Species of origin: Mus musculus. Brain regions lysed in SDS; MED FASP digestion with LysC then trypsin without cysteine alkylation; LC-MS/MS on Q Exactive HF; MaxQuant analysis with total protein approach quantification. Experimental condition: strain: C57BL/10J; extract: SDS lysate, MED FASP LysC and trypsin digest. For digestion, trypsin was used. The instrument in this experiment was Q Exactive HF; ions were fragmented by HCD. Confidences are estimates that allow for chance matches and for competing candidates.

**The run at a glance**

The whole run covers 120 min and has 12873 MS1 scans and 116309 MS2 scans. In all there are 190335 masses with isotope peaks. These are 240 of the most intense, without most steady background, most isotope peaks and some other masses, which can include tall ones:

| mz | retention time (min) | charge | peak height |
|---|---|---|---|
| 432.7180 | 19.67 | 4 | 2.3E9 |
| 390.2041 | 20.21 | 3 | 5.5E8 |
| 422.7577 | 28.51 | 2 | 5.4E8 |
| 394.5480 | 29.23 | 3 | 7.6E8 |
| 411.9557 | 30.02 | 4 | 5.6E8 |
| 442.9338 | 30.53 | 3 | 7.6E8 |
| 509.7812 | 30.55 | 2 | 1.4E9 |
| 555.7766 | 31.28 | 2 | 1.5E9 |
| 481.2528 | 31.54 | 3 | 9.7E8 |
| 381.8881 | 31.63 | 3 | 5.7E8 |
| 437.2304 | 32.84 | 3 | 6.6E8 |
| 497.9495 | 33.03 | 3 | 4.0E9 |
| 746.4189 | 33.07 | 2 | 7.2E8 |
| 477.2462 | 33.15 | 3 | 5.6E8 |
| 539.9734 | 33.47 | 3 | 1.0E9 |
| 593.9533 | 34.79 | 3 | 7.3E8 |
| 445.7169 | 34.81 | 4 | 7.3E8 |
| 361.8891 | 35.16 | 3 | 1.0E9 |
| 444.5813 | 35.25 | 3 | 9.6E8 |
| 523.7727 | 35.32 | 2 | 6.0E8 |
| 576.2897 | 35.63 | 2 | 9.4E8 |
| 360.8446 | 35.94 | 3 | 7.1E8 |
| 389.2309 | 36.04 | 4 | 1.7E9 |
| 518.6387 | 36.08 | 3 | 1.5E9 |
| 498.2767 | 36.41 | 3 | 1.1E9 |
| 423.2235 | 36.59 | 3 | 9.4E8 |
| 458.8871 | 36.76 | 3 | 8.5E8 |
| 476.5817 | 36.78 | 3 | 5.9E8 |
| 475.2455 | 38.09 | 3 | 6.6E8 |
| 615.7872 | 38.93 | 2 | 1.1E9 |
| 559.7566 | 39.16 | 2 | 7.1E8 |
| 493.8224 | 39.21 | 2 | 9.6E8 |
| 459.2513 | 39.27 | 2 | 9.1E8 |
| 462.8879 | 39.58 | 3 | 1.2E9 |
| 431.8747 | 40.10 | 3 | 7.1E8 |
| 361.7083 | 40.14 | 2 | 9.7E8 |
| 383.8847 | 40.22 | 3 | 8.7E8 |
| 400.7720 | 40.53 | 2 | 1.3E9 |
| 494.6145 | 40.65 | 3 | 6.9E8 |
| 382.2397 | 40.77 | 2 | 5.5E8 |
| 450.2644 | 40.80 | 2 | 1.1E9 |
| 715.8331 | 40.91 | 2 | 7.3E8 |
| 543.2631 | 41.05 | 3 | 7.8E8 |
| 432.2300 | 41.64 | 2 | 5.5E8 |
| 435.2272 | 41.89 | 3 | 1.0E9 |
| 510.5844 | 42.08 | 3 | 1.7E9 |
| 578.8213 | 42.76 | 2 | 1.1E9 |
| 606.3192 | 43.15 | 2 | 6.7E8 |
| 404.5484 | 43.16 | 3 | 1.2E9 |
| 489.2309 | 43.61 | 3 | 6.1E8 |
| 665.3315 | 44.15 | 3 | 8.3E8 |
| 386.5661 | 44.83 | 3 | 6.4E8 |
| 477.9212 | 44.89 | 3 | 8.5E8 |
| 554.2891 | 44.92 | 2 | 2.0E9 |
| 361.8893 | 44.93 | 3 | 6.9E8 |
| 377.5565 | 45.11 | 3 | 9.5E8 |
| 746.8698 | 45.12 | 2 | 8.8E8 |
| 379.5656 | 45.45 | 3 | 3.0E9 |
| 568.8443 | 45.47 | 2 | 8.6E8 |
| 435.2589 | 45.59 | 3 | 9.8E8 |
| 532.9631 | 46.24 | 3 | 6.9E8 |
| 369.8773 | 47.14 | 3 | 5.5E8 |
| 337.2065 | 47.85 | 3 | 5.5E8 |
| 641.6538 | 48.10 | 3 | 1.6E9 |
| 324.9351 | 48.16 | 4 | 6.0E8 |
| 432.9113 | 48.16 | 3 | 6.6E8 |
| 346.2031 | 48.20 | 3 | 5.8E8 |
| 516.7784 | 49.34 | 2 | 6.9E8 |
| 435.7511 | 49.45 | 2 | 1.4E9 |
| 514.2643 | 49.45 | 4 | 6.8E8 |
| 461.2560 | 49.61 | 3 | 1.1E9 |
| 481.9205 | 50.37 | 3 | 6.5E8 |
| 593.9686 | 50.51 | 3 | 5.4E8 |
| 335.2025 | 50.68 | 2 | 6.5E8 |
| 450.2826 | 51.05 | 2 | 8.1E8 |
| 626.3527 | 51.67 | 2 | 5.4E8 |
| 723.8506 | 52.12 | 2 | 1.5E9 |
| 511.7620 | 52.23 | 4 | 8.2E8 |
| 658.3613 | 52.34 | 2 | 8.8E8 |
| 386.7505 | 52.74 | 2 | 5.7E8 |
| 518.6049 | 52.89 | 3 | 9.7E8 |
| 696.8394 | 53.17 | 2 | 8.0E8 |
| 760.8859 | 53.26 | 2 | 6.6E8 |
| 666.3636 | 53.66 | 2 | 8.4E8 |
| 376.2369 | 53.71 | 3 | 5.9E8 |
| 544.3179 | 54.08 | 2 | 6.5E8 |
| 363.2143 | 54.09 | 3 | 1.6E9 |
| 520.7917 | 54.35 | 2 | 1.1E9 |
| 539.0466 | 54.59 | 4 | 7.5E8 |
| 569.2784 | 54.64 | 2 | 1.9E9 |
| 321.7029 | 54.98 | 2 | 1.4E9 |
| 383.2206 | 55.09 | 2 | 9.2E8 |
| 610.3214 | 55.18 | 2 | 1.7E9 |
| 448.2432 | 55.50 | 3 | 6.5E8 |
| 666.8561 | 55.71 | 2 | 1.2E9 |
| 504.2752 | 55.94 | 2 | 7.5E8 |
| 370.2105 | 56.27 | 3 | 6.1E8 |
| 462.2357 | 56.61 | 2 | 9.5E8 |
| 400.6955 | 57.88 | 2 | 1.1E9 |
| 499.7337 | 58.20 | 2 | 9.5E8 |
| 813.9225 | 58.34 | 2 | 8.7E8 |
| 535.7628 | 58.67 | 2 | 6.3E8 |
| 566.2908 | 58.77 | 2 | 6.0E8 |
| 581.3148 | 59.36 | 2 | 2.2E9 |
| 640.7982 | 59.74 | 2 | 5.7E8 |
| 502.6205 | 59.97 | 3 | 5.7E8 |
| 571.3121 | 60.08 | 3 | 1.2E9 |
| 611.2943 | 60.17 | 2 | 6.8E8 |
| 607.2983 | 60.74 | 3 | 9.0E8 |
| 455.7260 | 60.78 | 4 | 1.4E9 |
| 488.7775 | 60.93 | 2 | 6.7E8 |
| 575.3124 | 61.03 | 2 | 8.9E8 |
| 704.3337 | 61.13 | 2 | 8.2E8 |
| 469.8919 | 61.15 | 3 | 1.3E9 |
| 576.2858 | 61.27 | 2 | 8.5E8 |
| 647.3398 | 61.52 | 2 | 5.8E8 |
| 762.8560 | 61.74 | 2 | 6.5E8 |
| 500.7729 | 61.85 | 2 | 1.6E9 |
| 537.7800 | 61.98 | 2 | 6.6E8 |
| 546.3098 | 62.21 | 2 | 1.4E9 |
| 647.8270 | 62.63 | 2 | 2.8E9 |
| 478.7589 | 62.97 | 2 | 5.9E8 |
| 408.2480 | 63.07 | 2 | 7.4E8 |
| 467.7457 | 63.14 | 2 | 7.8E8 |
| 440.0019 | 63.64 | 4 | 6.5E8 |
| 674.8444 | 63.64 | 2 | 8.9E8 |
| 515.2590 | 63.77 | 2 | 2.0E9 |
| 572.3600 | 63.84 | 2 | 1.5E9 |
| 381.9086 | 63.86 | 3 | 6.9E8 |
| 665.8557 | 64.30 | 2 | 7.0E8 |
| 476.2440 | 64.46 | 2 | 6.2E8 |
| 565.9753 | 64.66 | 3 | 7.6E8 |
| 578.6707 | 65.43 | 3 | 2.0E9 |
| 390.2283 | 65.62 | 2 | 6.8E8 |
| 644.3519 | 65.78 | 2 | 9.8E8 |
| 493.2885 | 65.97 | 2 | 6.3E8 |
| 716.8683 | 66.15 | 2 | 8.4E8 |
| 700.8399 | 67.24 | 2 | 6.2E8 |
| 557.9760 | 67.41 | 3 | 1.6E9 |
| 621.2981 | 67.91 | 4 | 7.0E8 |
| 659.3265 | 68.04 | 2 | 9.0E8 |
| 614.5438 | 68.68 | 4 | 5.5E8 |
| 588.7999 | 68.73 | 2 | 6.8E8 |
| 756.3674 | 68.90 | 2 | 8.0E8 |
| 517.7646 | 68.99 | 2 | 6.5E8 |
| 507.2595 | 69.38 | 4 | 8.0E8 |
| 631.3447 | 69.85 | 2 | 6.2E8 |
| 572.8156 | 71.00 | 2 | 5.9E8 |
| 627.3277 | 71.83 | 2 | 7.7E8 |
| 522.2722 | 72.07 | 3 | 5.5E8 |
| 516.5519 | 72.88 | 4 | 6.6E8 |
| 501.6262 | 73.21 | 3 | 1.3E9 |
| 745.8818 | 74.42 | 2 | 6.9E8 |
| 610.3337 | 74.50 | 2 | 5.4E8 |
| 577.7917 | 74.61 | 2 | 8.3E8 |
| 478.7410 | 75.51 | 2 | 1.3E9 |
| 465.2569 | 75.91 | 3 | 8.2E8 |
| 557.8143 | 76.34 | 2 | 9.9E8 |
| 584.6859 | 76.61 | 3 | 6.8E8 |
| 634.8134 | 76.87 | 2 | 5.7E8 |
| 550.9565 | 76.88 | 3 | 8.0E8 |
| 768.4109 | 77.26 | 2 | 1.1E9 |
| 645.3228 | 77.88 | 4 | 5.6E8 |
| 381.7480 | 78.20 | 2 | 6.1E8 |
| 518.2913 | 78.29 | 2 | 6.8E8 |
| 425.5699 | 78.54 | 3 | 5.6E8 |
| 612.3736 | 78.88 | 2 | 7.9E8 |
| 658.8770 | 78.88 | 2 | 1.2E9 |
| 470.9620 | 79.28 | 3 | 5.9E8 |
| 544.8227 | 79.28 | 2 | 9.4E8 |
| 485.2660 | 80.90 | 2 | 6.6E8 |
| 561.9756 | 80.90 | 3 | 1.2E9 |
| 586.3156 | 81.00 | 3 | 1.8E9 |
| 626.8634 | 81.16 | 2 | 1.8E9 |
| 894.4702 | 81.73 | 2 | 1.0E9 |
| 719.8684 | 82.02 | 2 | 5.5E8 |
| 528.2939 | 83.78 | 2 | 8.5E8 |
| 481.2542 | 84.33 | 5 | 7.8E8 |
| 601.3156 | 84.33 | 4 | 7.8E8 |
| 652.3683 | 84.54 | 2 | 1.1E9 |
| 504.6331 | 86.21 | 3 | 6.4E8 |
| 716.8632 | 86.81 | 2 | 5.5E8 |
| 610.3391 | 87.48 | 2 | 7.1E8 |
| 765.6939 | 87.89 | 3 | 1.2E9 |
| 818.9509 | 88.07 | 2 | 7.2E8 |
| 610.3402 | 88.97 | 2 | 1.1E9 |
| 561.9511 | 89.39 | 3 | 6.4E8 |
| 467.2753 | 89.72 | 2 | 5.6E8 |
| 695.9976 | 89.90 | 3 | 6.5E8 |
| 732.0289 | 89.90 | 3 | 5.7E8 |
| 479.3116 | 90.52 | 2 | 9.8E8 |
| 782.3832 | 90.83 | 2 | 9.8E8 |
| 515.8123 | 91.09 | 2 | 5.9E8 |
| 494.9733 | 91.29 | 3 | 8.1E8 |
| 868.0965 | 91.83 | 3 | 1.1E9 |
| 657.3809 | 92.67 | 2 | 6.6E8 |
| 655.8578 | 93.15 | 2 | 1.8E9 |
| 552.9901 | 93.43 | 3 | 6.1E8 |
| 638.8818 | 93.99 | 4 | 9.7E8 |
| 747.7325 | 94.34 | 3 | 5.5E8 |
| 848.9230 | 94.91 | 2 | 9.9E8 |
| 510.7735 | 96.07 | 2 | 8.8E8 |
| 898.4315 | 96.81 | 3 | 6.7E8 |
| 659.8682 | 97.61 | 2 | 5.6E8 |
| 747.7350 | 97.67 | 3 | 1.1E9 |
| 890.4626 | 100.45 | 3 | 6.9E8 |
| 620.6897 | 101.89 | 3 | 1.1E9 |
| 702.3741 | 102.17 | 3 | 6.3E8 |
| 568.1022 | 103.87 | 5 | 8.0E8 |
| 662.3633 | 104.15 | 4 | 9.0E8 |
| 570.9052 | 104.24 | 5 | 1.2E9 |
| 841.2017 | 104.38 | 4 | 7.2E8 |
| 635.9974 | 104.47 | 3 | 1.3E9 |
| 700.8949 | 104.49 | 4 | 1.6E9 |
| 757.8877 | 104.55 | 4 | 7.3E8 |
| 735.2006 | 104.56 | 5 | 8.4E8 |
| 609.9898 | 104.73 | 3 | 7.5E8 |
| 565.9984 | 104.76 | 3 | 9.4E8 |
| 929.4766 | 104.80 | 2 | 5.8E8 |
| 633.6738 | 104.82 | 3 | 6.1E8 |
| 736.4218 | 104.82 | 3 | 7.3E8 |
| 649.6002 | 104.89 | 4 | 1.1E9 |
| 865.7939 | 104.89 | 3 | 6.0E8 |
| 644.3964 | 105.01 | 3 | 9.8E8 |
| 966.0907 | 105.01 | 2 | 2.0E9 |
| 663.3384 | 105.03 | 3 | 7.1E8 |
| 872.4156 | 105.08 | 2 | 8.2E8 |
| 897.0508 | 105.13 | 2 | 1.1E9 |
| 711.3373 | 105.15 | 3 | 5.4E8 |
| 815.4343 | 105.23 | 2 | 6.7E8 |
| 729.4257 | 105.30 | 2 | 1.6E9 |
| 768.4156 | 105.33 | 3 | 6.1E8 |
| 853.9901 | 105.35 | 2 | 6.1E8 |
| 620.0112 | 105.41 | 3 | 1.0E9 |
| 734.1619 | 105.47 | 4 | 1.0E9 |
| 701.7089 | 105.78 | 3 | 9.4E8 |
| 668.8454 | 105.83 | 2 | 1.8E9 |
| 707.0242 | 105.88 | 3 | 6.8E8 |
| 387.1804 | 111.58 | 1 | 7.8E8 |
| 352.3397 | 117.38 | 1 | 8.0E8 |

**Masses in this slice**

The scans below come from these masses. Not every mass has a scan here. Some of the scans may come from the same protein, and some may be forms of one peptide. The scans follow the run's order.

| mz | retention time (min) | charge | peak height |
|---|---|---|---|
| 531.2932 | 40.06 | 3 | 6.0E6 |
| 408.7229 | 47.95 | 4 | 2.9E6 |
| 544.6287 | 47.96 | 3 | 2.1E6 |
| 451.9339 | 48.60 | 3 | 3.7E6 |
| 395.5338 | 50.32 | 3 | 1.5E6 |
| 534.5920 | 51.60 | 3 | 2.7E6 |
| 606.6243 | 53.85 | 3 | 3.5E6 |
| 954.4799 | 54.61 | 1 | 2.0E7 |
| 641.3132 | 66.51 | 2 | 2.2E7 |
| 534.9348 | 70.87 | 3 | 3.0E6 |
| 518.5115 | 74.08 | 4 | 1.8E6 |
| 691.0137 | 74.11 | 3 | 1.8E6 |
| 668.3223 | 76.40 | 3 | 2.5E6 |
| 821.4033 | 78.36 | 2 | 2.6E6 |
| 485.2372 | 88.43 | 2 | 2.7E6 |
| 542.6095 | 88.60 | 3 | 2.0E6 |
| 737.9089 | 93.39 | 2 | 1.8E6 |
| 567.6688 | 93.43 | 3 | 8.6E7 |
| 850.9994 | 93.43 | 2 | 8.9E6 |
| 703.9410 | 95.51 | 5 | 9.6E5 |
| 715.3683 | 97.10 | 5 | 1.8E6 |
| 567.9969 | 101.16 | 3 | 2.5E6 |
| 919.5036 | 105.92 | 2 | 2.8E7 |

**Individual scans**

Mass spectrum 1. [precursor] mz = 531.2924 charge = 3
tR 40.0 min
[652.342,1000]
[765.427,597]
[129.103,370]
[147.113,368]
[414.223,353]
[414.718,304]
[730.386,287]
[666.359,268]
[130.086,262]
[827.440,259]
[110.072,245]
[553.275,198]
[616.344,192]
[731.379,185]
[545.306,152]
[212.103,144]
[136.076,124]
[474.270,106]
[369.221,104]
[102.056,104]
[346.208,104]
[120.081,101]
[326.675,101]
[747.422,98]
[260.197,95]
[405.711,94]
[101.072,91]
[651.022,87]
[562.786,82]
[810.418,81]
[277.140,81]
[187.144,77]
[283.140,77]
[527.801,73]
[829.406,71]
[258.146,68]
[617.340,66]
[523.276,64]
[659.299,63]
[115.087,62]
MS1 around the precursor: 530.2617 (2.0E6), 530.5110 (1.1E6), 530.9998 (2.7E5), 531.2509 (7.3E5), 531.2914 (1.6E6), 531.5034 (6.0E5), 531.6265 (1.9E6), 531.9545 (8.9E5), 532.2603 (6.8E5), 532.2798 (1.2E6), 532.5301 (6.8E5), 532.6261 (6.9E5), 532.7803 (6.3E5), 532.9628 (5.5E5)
Ion assignments: 101.072 = imm(Q), 129.103 = y1-H2O, 130.086 = y1-NH3, 147.113 = y1, 212.103 = int PN, 258.146 = y2-NH3, 283.140 = int PNA, 326.675 = b6^2, 346.208 = y3, 405.711 = y8-NH3^2, 414.223 = y8^2, 474.270 = y4, 545.306 = y5, 553.275 = int PRSPD, 616.344 = y6, 652.342 = b6, 666.359 = int PRSPDL, 730.386 = y7, 747.422 = b7-H2O, 765.427 = b7, 810.418 = y8-NH3, 827.440 = y8
Candidate peptides: {"VPRSPDLPNAAQAQK": 0.99}
Source protein: SWI/SNF-related matrix-associated actin-dependent regulator of chromatin subfamily A member 5 (Smarca5, Q91ZW3)

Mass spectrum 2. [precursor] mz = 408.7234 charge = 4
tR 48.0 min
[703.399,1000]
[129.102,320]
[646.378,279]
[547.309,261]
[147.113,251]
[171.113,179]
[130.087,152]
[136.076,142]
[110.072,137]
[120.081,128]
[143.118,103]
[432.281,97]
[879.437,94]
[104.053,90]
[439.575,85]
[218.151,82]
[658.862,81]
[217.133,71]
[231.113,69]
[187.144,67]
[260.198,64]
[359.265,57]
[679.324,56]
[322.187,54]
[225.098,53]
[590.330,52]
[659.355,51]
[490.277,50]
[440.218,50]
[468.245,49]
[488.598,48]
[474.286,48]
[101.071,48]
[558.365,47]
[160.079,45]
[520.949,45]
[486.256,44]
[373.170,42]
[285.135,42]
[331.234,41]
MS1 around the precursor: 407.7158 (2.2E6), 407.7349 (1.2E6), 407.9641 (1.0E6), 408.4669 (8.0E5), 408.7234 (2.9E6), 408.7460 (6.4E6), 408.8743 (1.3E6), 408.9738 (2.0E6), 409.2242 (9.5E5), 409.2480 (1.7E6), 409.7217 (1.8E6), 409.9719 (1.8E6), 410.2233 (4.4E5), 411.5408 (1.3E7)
Ion assignments: 101.071 = imm(Q), 110.072 = imm(H), 120.081 = imm(F), 129.102 = y1-H2O, 130.087 = y1-NH3, 136.076 = imm(Y), 147.113 = y1, 439.575 = y11^3, 488.598 = y12^3, 520.949 = y13^3, 590.330 = y10^2, 658.862 = y11^2
Candidate peptides: {"APFHQLRISYGTNK": 0.90}
Source protein: SWI/SNF-related matrix-associated actin-dependent regulator of chromatin subfamily A member 5 (Smarca5, Q91ZW3)
Probably co-isolated: LGVDTIAK (2+, m/z 408.75): 171.113 = b2, 218.151 = y2, 331.234 = y3, 432.281 = y4, 486.256 = b5, 547.309 = y5, 646.378 = y6, 703.399 = y7

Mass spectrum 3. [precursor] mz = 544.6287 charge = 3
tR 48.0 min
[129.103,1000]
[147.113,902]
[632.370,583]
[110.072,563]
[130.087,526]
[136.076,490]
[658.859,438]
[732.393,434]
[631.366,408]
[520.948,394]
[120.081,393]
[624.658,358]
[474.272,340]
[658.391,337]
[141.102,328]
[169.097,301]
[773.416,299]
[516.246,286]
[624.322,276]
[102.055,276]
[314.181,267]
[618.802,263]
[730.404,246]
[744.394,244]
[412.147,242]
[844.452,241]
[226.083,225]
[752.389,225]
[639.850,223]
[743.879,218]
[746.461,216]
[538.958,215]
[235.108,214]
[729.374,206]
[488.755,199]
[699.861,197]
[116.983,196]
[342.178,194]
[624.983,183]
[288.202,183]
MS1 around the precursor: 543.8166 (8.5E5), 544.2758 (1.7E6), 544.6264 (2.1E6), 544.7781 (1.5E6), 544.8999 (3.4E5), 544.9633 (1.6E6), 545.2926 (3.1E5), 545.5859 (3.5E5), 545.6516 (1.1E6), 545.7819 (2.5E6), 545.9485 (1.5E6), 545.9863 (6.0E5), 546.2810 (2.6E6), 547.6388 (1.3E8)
Same neutral mass as scan 2, in a different charge state and at about the same time. Shared peaks include scan 2's y1, y11^2 and y13^3.
Ion assignments: 110.072 = imm(H), 120.081 = imm(F), 129.103 = y1-H2O, 130.087 = y1-NH3, 136.076 = imm(Y), 141.102 = a2, 147.113 = y1, 169.097 = b2, 520.948 = y13^3, 538.958 = precursor-NH3^3, 658.859 = y11^2, 732.393 = y12^2
Candidate peptides: {"APFHQLRISYGTNK": 0.60}
Source protein: SWI/SNF-related matrix-associated actin-dependent regulator of chromatin subfamily A member 5 (Smarca5, Q91ZW3), if the peptide is right

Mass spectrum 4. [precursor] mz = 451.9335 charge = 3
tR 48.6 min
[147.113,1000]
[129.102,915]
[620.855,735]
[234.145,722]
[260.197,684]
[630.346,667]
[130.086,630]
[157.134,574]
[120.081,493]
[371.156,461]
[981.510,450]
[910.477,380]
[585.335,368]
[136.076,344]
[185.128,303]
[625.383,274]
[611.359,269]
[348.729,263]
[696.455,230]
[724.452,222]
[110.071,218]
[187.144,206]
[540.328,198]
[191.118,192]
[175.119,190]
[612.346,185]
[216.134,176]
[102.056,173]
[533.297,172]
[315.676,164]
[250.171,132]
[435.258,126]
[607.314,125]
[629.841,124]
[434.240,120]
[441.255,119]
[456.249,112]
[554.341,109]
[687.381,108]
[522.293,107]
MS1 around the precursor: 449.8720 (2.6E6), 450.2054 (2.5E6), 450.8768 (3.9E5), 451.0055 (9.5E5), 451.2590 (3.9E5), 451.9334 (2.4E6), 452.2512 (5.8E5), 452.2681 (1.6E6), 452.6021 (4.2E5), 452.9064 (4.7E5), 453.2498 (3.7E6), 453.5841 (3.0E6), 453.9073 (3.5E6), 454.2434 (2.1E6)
Ion assignments: 129.102 = y1-H2O, 130.086 = y1-NH3, 147.113 = y1, 157.134 = a2, 185.128 = b2, 260.197 = y2, 315.676 = y6^2, 371.156 = int PGTD, 441.255 = int ANVR, 533.297 = y5, 554.341 = b5, 585.335 = y11^2, 620.855 = y12^2, 625.383 = b6, 630.346 = y6, 696.455 = a7, 724.452 = b7
Candidate peptides: {"LANVRAVPGTDLK": 0.99}
Source protein: DNA methyltransferase 1-associated protein 1 (Dmap1, Q9JI44)

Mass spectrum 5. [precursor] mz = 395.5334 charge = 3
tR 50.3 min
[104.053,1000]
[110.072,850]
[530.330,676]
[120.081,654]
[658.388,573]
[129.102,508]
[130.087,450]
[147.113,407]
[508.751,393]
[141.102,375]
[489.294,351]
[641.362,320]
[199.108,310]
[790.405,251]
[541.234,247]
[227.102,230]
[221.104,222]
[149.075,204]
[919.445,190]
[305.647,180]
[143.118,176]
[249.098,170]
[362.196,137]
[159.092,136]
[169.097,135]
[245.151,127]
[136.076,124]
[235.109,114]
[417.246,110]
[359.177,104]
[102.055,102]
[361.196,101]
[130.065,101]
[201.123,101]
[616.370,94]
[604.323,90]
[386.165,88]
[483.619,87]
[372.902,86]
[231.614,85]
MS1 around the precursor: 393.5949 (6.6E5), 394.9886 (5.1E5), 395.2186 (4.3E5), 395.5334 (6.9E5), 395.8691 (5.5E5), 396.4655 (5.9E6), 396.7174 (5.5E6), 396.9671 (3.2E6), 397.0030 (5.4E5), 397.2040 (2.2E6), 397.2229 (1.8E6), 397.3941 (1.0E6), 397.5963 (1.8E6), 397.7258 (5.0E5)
Ion assignments: 102.055 = imm(E), 129.102 = y1-H2O, 130.087 = y1-NH3, 141.102 = a2, 147.113 = y1, 159.092 = imm(W), 169.097 = b2, 245.151 = y3^2, 489.294 = y3, 508.751 = y7^2, 604.323 = y4, 790.405 = y5, 919.445 = y6
Candidate peptides: {"APPEWDWRK": 0.99}
Source protein: Cathepsin F (Ctsf, Q9R013)

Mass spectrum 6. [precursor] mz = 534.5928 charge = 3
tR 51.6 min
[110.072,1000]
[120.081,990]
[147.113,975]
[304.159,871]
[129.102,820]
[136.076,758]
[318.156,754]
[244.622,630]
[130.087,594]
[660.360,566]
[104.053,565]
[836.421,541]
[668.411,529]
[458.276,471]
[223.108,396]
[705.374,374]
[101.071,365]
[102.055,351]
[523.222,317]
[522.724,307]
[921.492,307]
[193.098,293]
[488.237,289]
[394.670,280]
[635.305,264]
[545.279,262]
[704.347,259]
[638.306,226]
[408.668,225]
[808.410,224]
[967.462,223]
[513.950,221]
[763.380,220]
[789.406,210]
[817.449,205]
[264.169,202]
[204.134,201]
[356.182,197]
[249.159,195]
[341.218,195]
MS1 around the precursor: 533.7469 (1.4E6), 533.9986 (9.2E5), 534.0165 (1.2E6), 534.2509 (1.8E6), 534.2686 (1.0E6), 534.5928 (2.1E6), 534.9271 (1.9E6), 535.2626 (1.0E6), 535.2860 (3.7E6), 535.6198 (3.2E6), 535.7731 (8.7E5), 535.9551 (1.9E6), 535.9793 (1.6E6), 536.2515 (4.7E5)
Ion assignments: 101.071 = imm(Q), 104.053 = imm(M), 110.072 = imm(H), 120.081 = imm(F), 129.102 = y1-H2O, 130.087 = y1-NH3, 147.113 = y1, 244.622 = b4^2, 318.156 = b5^2, 356.182 = b3-H2O, 488.237 = b4, 635.305 = b5, 705.374 = y6, 836.421 = y7, 967.462 = y8
Candidate peptides: {"HVHNFMMDTQLTK": 0.90}
Source protein: Small conductance calcium-activated potassium channel protein 1 (Kcnn1, Q9EQR3) (or a close relative)

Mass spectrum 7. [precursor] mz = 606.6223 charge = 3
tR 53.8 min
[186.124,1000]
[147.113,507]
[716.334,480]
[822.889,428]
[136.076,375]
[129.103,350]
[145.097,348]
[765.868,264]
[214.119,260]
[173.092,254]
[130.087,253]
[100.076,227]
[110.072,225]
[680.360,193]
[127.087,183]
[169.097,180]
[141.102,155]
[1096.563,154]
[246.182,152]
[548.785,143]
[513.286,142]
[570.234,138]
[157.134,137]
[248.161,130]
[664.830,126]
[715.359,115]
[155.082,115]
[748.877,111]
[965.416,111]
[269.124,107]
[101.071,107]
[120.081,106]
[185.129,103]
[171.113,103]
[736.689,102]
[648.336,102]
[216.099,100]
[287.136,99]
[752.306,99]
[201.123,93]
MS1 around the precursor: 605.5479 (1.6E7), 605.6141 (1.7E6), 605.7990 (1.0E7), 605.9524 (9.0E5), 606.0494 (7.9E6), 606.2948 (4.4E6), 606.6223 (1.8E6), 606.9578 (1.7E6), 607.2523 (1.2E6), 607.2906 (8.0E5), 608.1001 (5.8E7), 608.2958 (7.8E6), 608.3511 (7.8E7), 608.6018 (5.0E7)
Ion assignments: 120.081 = imm(F), 129.103 = y1-H2O, 130.087 = y1-NH3, 136.076 = imm(Y), 145.097 = a2, 147.113 = y1, 155.082 = b2-H2O, 173.092 = b2, 186.124 = int NV-CO, 214.119 = int NV, 216.099 = int TN, 246.182 = y2, 269.124 = b3-H2O, 287.136 = b3, 664.830 = y11^2, 680.360 = y6, 716.334 = y12^2, 765.868 = y13^2, 822.889 = y14^2
Candidate peptides: {"ATNVCTRFEDSPSYVK with an M+1 precursor": 0.90}
Source protein: SWI/SNF-related matrix-associated actin-dependent regulator of chromatin subfamily A member 5 (Smarca5, Q91ZW3)

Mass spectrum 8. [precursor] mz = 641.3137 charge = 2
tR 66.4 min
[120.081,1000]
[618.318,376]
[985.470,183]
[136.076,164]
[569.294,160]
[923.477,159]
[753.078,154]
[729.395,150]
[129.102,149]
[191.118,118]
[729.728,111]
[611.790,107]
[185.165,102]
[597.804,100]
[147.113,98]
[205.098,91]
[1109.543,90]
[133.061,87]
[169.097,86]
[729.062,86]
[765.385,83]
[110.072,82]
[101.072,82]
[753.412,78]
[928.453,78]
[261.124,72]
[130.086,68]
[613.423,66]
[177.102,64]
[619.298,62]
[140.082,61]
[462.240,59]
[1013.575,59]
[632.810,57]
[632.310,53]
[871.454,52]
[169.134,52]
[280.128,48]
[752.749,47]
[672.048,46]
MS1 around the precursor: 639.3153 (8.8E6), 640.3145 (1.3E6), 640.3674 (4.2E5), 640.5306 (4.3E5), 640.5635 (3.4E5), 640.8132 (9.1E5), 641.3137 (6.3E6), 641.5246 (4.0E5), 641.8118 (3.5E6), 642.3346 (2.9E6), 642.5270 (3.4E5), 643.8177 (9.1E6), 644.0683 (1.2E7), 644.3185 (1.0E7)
Ion assignments: 101.072 = imm(Q), 120.081 = imm(F), 129.102 = y1-H2O, 130.086 = y1-NH3, 147.113 = y1, 185.165 = a2, 632.310 = precursor-NH3^2, 632.810 = precursor-NH3^2 isotope
Candidate peptides: {"LVQCVDAFEEK with an M+1 precursor": 0.40}
Source protein: Myosin light chain kinase, smooth muscle (Mylk, Q6PDN3), if the peptide is right

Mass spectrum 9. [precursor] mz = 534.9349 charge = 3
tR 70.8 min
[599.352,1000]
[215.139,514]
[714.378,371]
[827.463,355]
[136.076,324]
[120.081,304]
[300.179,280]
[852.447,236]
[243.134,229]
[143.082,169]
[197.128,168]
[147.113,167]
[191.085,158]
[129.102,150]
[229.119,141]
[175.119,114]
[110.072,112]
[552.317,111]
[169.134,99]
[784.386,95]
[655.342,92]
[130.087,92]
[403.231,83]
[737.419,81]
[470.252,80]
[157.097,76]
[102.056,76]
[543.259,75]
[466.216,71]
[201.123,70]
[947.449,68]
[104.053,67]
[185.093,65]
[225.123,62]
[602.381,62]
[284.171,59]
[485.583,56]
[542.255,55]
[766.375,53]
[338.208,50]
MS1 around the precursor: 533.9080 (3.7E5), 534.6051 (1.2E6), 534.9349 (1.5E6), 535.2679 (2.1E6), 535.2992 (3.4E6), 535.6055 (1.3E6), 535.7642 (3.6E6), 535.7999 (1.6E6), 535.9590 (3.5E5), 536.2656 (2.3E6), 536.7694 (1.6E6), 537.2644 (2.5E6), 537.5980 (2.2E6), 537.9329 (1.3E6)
Ion assignments: 102.056 = imm(E), 104.053 = imm(M), 110.072 = imm(H), 129.102 = y1-H2O, 130.087 = y1-NH3, 136.076 = imm(Y), 147.113 = y1, 157.097 = a2, 185.093 = b2, 284.171 = y2, 542.255 = y4, 543.259 = b5, 655.342 = y5, 766.375 = y6-H2O, 784.386 = y6, 947.449 = y7
Candidate peptides: {"SPMVQIYELEEHK": 0.99}
Source protein: 5'-AMP-activated protein kinase subunit gamma-2 (Prkag2, Q91WG5)

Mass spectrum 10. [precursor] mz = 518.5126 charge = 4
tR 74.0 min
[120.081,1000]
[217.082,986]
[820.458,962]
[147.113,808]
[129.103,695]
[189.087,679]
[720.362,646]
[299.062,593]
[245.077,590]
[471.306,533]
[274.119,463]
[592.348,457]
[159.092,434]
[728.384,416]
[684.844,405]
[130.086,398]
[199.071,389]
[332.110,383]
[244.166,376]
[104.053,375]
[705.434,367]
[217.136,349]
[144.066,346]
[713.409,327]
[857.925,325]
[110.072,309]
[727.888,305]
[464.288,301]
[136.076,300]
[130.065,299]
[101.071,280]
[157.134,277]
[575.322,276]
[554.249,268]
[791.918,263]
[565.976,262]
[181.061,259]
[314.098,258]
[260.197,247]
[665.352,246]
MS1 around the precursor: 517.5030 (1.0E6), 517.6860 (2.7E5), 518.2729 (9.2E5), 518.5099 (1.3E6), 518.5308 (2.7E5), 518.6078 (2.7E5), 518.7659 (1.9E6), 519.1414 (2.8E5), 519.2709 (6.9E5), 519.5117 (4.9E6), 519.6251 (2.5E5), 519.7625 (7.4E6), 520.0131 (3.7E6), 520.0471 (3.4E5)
Ion assignments: 101.071 = imm(Q), 104.053 = imm(M), 110.072 = imm(H), 120.081 = imm(F), 129.103 = y1-H2O, 130.086 = y1-NH3, 147.113 = y1, 217.082 = a2, 245.077 = b2, 565.976 = y15^3, 727.888 = y13^2, 728.384 = y13^2 isotope, 791.918 = y14^2
Candidate peptides: {"DEMLQMIRHGATHVFASK": 0.90}
Source protein: SWI/SNF-related matrix-associated actin-dependent regulator of chromatin subfamily A member 5 (Smarca5, Q91ZW3)

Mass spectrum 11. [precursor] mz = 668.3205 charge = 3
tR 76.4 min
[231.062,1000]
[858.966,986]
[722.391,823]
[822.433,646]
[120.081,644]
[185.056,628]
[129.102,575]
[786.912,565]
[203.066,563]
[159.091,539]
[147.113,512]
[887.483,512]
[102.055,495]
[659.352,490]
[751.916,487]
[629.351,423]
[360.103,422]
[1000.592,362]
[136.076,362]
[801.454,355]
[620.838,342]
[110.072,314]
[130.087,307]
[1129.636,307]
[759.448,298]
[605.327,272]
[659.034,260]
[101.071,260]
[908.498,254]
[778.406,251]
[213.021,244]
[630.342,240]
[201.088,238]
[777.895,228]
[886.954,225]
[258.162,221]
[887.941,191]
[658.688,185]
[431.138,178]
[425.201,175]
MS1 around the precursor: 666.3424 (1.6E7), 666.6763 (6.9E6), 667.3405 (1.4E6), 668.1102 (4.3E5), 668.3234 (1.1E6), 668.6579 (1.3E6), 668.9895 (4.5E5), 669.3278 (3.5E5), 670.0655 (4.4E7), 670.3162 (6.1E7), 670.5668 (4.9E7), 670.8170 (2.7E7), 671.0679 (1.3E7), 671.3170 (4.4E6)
Ion assignments: 101.071 = imm(Q), 102.055 = imm(E), 129.102 = y1-H2O, 130.087 = y1-NH3, 147.113 = y1, 159.091 = imm(W), 201.088 = int EA, 203.066 = a2, 231.062 = b2, 360.103 = b3, 431.138 = b4, 620.838 = y10-NH3^2, 629.351 = y10^2, 722.391 = y11^2, 759.448 = y6, 778.406 = y12-NH3^2, 786.912 = y12^2, 822.433 = y13^2, 886.954 = y14^2, 1000.592 = y8, 1129.636 = y9
Candidate peptides: {"DDEAEWQELQQSIQRK": 0.99}
Source protein: Translocation protein SEC63 homolog (Sec63, Q8VHE0)

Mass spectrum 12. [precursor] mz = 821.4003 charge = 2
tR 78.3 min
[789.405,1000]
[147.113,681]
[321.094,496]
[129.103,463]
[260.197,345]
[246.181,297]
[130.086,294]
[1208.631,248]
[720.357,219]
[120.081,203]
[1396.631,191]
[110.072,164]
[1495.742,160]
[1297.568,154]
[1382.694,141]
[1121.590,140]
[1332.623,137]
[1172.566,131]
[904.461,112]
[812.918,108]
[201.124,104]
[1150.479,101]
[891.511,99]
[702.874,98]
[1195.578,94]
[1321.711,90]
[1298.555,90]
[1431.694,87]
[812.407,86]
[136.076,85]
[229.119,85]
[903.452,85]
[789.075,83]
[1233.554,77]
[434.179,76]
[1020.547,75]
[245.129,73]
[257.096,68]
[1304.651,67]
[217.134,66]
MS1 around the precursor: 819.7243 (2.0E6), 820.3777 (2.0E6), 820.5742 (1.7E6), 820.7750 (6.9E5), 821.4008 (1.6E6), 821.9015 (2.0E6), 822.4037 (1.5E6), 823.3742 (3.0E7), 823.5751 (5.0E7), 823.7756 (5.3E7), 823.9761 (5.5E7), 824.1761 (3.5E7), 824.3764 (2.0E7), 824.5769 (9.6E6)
Ion assignments: 120.081 = imm(F), 129.103 = y1-H2O, 130.086 = y1-NH3, 147.113 = y1, 201.124 = int LS, 246.181 = y2, 257.096 = b2-CH4SO, 321.094 = b2, 434.179 = b3, 789.405 = precursor-CH4SO^2, 812.407 = precursor-H2O^2, 891.511 = y8, 1020.547 = y9, 1121.590 = y10, 1150.479 = b10, 1208.631 = y11, 1233.554 = b11-CH4SO, 1297.568 = b11, 1321.711 = y12, 1332.623 = b12-CH4SO, 1396.631 = b12, 1431.694 = b13-CH4SO
Candidate peptides: {"[Acetyl]-MM[Oxidation]LSTEGREGFVVK": 0.80, "[Acetyl]-M[Oxidation]MLSTEGREGFVVK": 0.15}
Source protein: Heterogeneous nuclear ribonucleoprotein H2 (Hnrnph2, P70333)

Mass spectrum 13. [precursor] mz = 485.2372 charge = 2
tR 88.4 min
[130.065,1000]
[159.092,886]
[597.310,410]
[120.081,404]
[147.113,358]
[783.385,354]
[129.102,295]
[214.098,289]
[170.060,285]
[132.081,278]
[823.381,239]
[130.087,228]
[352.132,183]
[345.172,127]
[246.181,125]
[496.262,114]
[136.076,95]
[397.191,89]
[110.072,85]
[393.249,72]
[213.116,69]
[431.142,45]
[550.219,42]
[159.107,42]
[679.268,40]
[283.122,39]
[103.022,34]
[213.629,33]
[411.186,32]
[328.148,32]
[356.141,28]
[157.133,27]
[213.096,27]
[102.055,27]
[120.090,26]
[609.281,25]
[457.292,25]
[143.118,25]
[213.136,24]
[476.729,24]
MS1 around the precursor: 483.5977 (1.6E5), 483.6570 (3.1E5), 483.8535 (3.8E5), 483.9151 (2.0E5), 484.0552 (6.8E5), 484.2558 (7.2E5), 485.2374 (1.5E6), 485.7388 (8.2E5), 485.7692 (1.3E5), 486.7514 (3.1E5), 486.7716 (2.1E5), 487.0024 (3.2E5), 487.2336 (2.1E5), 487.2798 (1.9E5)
Ion assignments: 120.081 = imm(F), 129.102 = y1-H2O, 130.087 = y1-NH3, 147.113 = y1, 159.092 = imm(W), 246.181 = y2, 345.172 = a2, 352.132 = int TCF, 393.249 = y3, 496.262 = y4, 597.310 = y5, 783.385 = y6
Candidate peptides: {"WWTCFVK": 0.99}
Source protein: Actin-related protein 2/3 complex subunit 3 (Arpc3, Q9JM76)

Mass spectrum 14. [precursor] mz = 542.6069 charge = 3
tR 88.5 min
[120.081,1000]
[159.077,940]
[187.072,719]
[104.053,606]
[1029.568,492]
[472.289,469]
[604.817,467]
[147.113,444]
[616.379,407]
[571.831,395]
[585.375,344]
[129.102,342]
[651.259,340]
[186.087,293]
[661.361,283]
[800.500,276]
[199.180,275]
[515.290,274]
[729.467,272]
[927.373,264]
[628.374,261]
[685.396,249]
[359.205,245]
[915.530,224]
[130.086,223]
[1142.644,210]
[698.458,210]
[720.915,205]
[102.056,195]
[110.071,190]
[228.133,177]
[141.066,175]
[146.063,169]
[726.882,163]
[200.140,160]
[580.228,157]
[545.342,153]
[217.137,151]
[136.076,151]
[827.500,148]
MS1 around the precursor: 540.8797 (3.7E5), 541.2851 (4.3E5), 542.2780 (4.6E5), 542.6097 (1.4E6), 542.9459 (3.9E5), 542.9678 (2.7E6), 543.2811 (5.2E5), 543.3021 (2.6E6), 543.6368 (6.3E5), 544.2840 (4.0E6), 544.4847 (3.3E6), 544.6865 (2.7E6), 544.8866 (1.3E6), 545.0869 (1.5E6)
Ion assignments: 102.056 = imm(E), 104.053 = imm(M), 120.081 = imm(F), 129.102 = y1-H2O, 130.086 = y1-NH3, 146.063 = a1, 147.113 = y1, 604.817 = y11^2, 661.361 = y12^2, 726.882 = y13^2
Candidate peptides: {"[Acetyl]-MMLSTEGREGFVVK": 0.90}
Source protein: Heterogeneous nuclear ribonucleoprotein H2 (Hnrnph2, P70333)
Probably co-isolated: DAANLLNDALAIREK (3+, m/z 542.97): 187.072 = b2, 545.342 = y4, 616.379 = y5, 729.467 = y6, 800.500 = y7, 915.530 = y8, 1029.568 = y9

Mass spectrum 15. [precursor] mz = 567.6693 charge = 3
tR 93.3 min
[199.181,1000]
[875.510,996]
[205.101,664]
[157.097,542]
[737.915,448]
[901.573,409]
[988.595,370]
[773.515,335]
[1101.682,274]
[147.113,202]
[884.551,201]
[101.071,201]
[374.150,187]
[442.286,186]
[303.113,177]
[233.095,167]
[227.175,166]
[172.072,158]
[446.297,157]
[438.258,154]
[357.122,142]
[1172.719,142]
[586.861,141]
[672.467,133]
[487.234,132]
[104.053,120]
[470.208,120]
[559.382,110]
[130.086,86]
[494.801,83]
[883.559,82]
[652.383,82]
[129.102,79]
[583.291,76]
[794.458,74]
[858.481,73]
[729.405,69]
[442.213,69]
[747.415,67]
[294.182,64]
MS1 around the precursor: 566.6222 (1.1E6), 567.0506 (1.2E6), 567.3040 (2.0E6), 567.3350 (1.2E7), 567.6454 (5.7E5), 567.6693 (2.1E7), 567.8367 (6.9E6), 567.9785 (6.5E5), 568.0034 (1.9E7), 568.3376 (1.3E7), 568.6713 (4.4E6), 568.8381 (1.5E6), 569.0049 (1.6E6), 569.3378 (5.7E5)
Ion assignments: 101.071 = imm(Q), 104.053 = imm(M), 129.102 = y1-H2O, 130.086 = y1-NH3, 147.113 = y1, 172.072 = int GN, 199.181 = a2, 227.175 = b2, 294.182 = y2, 303.113 = int GNM, 374.150 = int GNMA, 438.258 = y7^2, 494.801 = y8^2, 583.291 = b6-NH3, 586.861 = y10^2, 652.383 = y11^2, 729.405 = y13-NH3^2, 737.915 = y13^2, 794.458 = y14^2, 858.481 = y7-NH3, 875.510 = y7, 988.595 = y8, 1101.682 = y9, 1172.719 = y10
Candidate peptides: {"LIGNMALLPLRSQFK": 0.99}
Source protein: Actin-related protein 2/3 complex subunit 3 (Arpc3, Q9JM76)
Probably co-isolated: TMQTLLSLVK (2+, m/z 567.34): 233.095 = b2, 446.297 = y4, 559.382 = y5, 672.467 = y6, 773.515 = y7, 901.573 = y8

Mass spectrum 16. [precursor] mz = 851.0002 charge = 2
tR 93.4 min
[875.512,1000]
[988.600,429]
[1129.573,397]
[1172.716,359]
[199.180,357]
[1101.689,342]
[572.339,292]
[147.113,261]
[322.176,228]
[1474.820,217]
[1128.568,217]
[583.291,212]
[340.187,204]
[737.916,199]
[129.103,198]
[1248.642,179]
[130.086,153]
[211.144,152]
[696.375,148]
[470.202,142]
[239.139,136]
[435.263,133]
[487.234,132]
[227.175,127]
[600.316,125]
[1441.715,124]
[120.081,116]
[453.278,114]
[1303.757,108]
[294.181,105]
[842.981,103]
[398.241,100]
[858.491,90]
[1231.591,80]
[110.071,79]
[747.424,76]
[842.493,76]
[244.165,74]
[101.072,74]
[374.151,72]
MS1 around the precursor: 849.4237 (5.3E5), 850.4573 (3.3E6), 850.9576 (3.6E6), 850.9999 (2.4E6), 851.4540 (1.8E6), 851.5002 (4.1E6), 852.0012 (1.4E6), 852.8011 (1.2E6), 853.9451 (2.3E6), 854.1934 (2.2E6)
Same neutral mass as scan 15, at another charge and at about the same time. Recurring here: that scan's b2, y1, y2, y7, y8, y9, y10 and y13^2.
Ion assignments: 101.072 = imm(Q), 120.081 = imm(F), 129.103 = y1-H2O, 130.086 = y1-NH3, 147.113 = y1, 199.180 = a2, 211.144 = int LP, 227.175 = b2, 294.181 = y2, 374.151 = int GNMA, 398.241 = b4, 583.291 = b6-NH3, 600.316 = b6, 696.375 = b7-NH3, 737.916 = y13^2, 842.493 = precursor-NH3^2, 858.491 = y7-NH3, 875.512 = y7, 988.600 = y8, 1101.689 = y9, 1172.716 = y10, 1303.757 = y11, 1474.820 = y13
Candidate peptides: {"LIGNMALLPLRSQFK": 0.99}
Source protein: Actin-related protein 2/3 complex subunit 3 (Arpc3, Q9JM76)

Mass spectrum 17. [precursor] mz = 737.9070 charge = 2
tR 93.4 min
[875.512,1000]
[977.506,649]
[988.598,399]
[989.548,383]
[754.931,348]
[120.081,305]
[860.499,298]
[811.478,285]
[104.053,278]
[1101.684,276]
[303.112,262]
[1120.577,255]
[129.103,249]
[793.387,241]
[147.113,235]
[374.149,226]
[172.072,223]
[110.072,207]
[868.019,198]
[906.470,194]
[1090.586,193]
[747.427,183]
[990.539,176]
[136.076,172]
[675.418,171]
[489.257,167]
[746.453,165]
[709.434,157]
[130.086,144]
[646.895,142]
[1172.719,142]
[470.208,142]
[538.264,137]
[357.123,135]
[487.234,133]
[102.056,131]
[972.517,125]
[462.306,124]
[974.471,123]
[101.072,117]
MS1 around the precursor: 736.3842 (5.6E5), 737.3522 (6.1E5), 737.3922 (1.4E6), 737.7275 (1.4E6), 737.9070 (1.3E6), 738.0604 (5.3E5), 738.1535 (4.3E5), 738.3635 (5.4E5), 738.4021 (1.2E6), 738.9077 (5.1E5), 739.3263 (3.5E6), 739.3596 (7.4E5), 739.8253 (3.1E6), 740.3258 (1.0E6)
Compared with scan 16, this peptide measures about 226.19 Da lighter. Shared peaks include that scan's y1, y7, y8, y9 and y10.
Ion assignments: 101.072 = imm(Q), 104.053 = imm(M), 120.081 = imm(F), 129.103 = y1-H2O, 130.086 = y1-NH3, 147.113 = y1, 172.072 = b2, 303.112 = b3, 357.123 = b4-NH3, 374.149 = b4, 470.208 = b5-NH3, 487.234 = b5, 875.512 = y7, 988.598 = y8, 1101.684 = y9, 1172.719 = y10
Candidate peptides: {"GNMALLPLRSQFK": 0.90}
Source protein: Actin-related protein 2/3 complex subunit 3 (Arpc3, Q9JM76)

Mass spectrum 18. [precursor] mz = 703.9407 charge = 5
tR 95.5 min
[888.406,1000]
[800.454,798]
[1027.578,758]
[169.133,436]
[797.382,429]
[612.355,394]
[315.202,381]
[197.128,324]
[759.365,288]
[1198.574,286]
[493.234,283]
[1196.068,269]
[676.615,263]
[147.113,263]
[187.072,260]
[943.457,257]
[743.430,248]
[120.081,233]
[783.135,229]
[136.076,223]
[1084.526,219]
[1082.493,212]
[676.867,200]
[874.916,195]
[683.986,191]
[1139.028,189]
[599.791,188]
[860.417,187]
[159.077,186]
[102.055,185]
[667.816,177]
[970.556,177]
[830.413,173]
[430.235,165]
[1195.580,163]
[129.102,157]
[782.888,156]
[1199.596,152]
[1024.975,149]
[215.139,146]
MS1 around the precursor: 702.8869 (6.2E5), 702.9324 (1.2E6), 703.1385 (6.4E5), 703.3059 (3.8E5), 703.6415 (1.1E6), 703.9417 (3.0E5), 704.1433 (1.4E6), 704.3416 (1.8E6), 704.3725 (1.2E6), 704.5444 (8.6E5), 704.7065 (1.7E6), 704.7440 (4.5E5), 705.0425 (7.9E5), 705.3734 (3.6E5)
Ion assignments: 102.055 = imm(E), 129.102 = y1-H2O, 136.076 = imm(Y), 147.113 = y1, 159.077 = a2, 187.072 = b2, 667.816 = y10^2, 797.382 = y18^3, 830.413 = y19^3, 874.916 = y13^2, 943.457 = y14^2, 1024.975 = y15^2, 1082.493 = y16^2, 1139.028 = y17^2, 1195.580 = y18^2
Candidate peptides: {"GENSPVEINSVLLDYHLWDYAREHREDMK": 0.90}
Source protein: Queuosine 5'-phosphate N-glycosylase/hydrolase (QNG1, G3X8U3)
Probably co-isolated: DTRSLGEEPVGGLGSLLDPAK (3+, m/z 704.37): 315.202 = y3, 743.430 = y7, 759.365 = b7, 800.454 = y8, 888.406 = b8, 970.556 = y10, 1027.578 = y11, 1084.526 = b10, 1198.574 = b12

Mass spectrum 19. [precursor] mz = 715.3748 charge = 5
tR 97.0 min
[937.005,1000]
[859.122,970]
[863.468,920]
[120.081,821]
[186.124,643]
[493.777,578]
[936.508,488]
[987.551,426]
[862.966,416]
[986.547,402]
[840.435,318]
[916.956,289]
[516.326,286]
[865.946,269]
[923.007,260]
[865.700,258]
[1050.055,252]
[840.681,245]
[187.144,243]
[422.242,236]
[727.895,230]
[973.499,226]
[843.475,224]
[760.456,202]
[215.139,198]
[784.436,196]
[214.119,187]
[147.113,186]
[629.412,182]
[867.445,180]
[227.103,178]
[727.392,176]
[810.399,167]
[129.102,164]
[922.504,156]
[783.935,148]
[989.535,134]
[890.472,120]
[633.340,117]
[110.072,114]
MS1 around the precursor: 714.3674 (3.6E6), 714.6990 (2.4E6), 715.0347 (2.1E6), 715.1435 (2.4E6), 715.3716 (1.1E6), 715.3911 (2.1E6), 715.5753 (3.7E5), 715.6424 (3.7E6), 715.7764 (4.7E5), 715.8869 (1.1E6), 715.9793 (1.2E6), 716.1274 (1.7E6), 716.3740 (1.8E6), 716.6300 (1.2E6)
Ion assignments: -
Candidate peptides: not identified

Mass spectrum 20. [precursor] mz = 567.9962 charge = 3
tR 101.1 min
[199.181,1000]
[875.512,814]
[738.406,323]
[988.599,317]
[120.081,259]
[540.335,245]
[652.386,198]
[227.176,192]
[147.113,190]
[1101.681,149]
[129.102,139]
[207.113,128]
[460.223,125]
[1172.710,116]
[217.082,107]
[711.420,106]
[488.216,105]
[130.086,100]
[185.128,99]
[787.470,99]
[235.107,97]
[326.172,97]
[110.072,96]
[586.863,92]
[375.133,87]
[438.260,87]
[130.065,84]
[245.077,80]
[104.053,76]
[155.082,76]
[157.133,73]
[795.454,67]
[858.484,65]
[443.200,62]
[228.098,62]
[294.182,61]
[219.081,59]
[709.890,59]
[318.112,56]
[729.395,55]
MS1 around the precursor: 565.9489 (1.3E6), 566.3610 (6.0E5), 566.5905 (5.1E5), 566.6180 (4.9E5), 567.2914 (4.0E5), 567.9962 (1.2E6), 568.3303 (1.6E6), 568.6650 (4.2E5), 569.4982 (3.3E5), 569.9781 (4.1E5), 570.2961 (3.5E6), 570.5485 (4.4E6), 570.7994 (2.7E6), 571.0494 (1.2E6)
Against scan 15, the neutral mass is about 0.98 Da heavier. Shared peaks include that scan's y2, y7, y7^2, y8, y9, y10, y10^2 and y11^2. Shifted by that mass, divided by the ion's charge: scan 15's y13^2 to 738.406.
Ion assignments: 104.053 = imm(M), 120.081 = imm(F), 129.102 = y1-H2O, 130.086 = y1-NH3, 147.113 = y1, 157.133 = int AL-CO, 185.128 = int AL, 199.181 = a2, 227.176 = b2, 294.182 = y2, 318.112 = int N[Deamidated]MA, 375.133 = int GN[Deamidated]MA, 438.260 = y7^2, 586.863 = y10^2, 652.386 = y11^2, 709.890 = y12^2, 729.395 = y13-H2O^2, 738.406 = y13^2, 858.484 = y7-NH3, 875.512 = y7, 988.599 = y8, 1101.681 = y9, 1172.710 = y10
Candidate peptides: {"LIGN[Deamidated]MALLPLRSQFK": 0.98}
Source protein: Actin-related protein 2/3 complex subunit 3 (Arpc3, Q9JM76)

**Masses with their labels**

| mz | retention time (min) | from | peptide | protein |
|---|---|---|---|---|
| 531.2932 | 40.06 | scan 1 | VPRSPDLPNAAQAQK | Smarca5 |
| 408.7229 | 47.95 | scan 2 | APFHQLRISYGTNK | Smarca5 |
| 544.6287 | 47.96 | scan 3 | APFHQLRISYGTNK (uncertain) | Smarca5, if the peptide is right |
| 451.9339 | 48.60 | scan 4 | LANVRAVPGTDLK | Dmap1 |
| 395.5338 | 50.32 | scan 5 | APPEWDWRK | Ctsf |
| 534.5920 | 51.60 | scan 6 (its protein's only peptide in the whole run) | HVHNFMMDTQLTK | Kcnn1 (or a close relative) (rests on one peptide) |
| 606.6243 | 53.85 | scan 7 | ATNVCTRFEDSPSYVK with an M+1 precursor | Smarca5 |
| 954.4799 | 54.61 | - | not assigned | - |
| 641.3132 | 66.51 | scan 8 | LVQCVDAFEEK with an M+1 precursor (only a guess) | Mylk, if the peptide is right |
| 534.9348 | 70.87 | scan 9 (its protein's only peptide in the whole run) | SPMVQIYELEEHK | Prkag2 (rests on one peptide) |
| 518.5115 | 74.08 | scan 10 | DEMLQMIRHGATHVFASK | Smarca5 |
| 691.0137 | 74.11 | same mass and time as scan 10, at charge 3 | DEMLQMIRHGATHVFASK | Smarca5 |
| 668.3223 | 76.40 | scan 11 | DDEAEWQELQQSIQRK | Sec63 |
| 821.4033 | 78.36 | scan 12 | [Acetyl]-MM[Oxidation]LSTEGREGFVVK (site uncertain) | Hnrnph2 |
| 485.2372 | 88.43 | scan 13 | WWTCFVK | Arpc3 |
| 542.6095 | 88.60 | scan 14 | [Acetyl]-MMLSTEGREGFVVK | Hnrnph2 |
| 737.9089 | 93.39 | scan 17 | GNMALLPLRSQFK | Arpc3 |
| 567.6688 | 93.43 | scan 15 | LIGNMALLPLRSQFK | Arpc3 |
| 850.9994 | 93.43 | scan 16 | LIGNMALLPLRSQFK | Arpc3 |
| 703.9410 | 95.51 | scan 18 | GENSPVEINSVLLDYHLWDYAREHREDMK | QNG1 |
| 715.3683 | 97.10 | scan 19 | not assigned | - |
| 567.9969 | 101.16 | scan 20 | LIGN[Deamidated]MALLPLRSQFK | Arpc3 |
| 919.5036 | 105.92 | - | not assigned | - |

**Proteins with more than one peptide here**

- Scans 1, 2, 7 and 10: 4 peptides of SWI/SNF-related matrix-associated actin-dependent regulator of chromatin subfamily A member 5 (Smarca5, Q91ZW3). These scans cover residues 160-175, 647-664, 799-813 and 929-942 of its 1051 residues. Scan 3 may belong here too.
- Scans 13, 15, 16, 17 and 20: 3 peptides of Actin-related protein 2/3 complex subunit 3 (Arpc3, Q9JM76). These scans cover residues 15-29 and 159-165 of its 178 residues.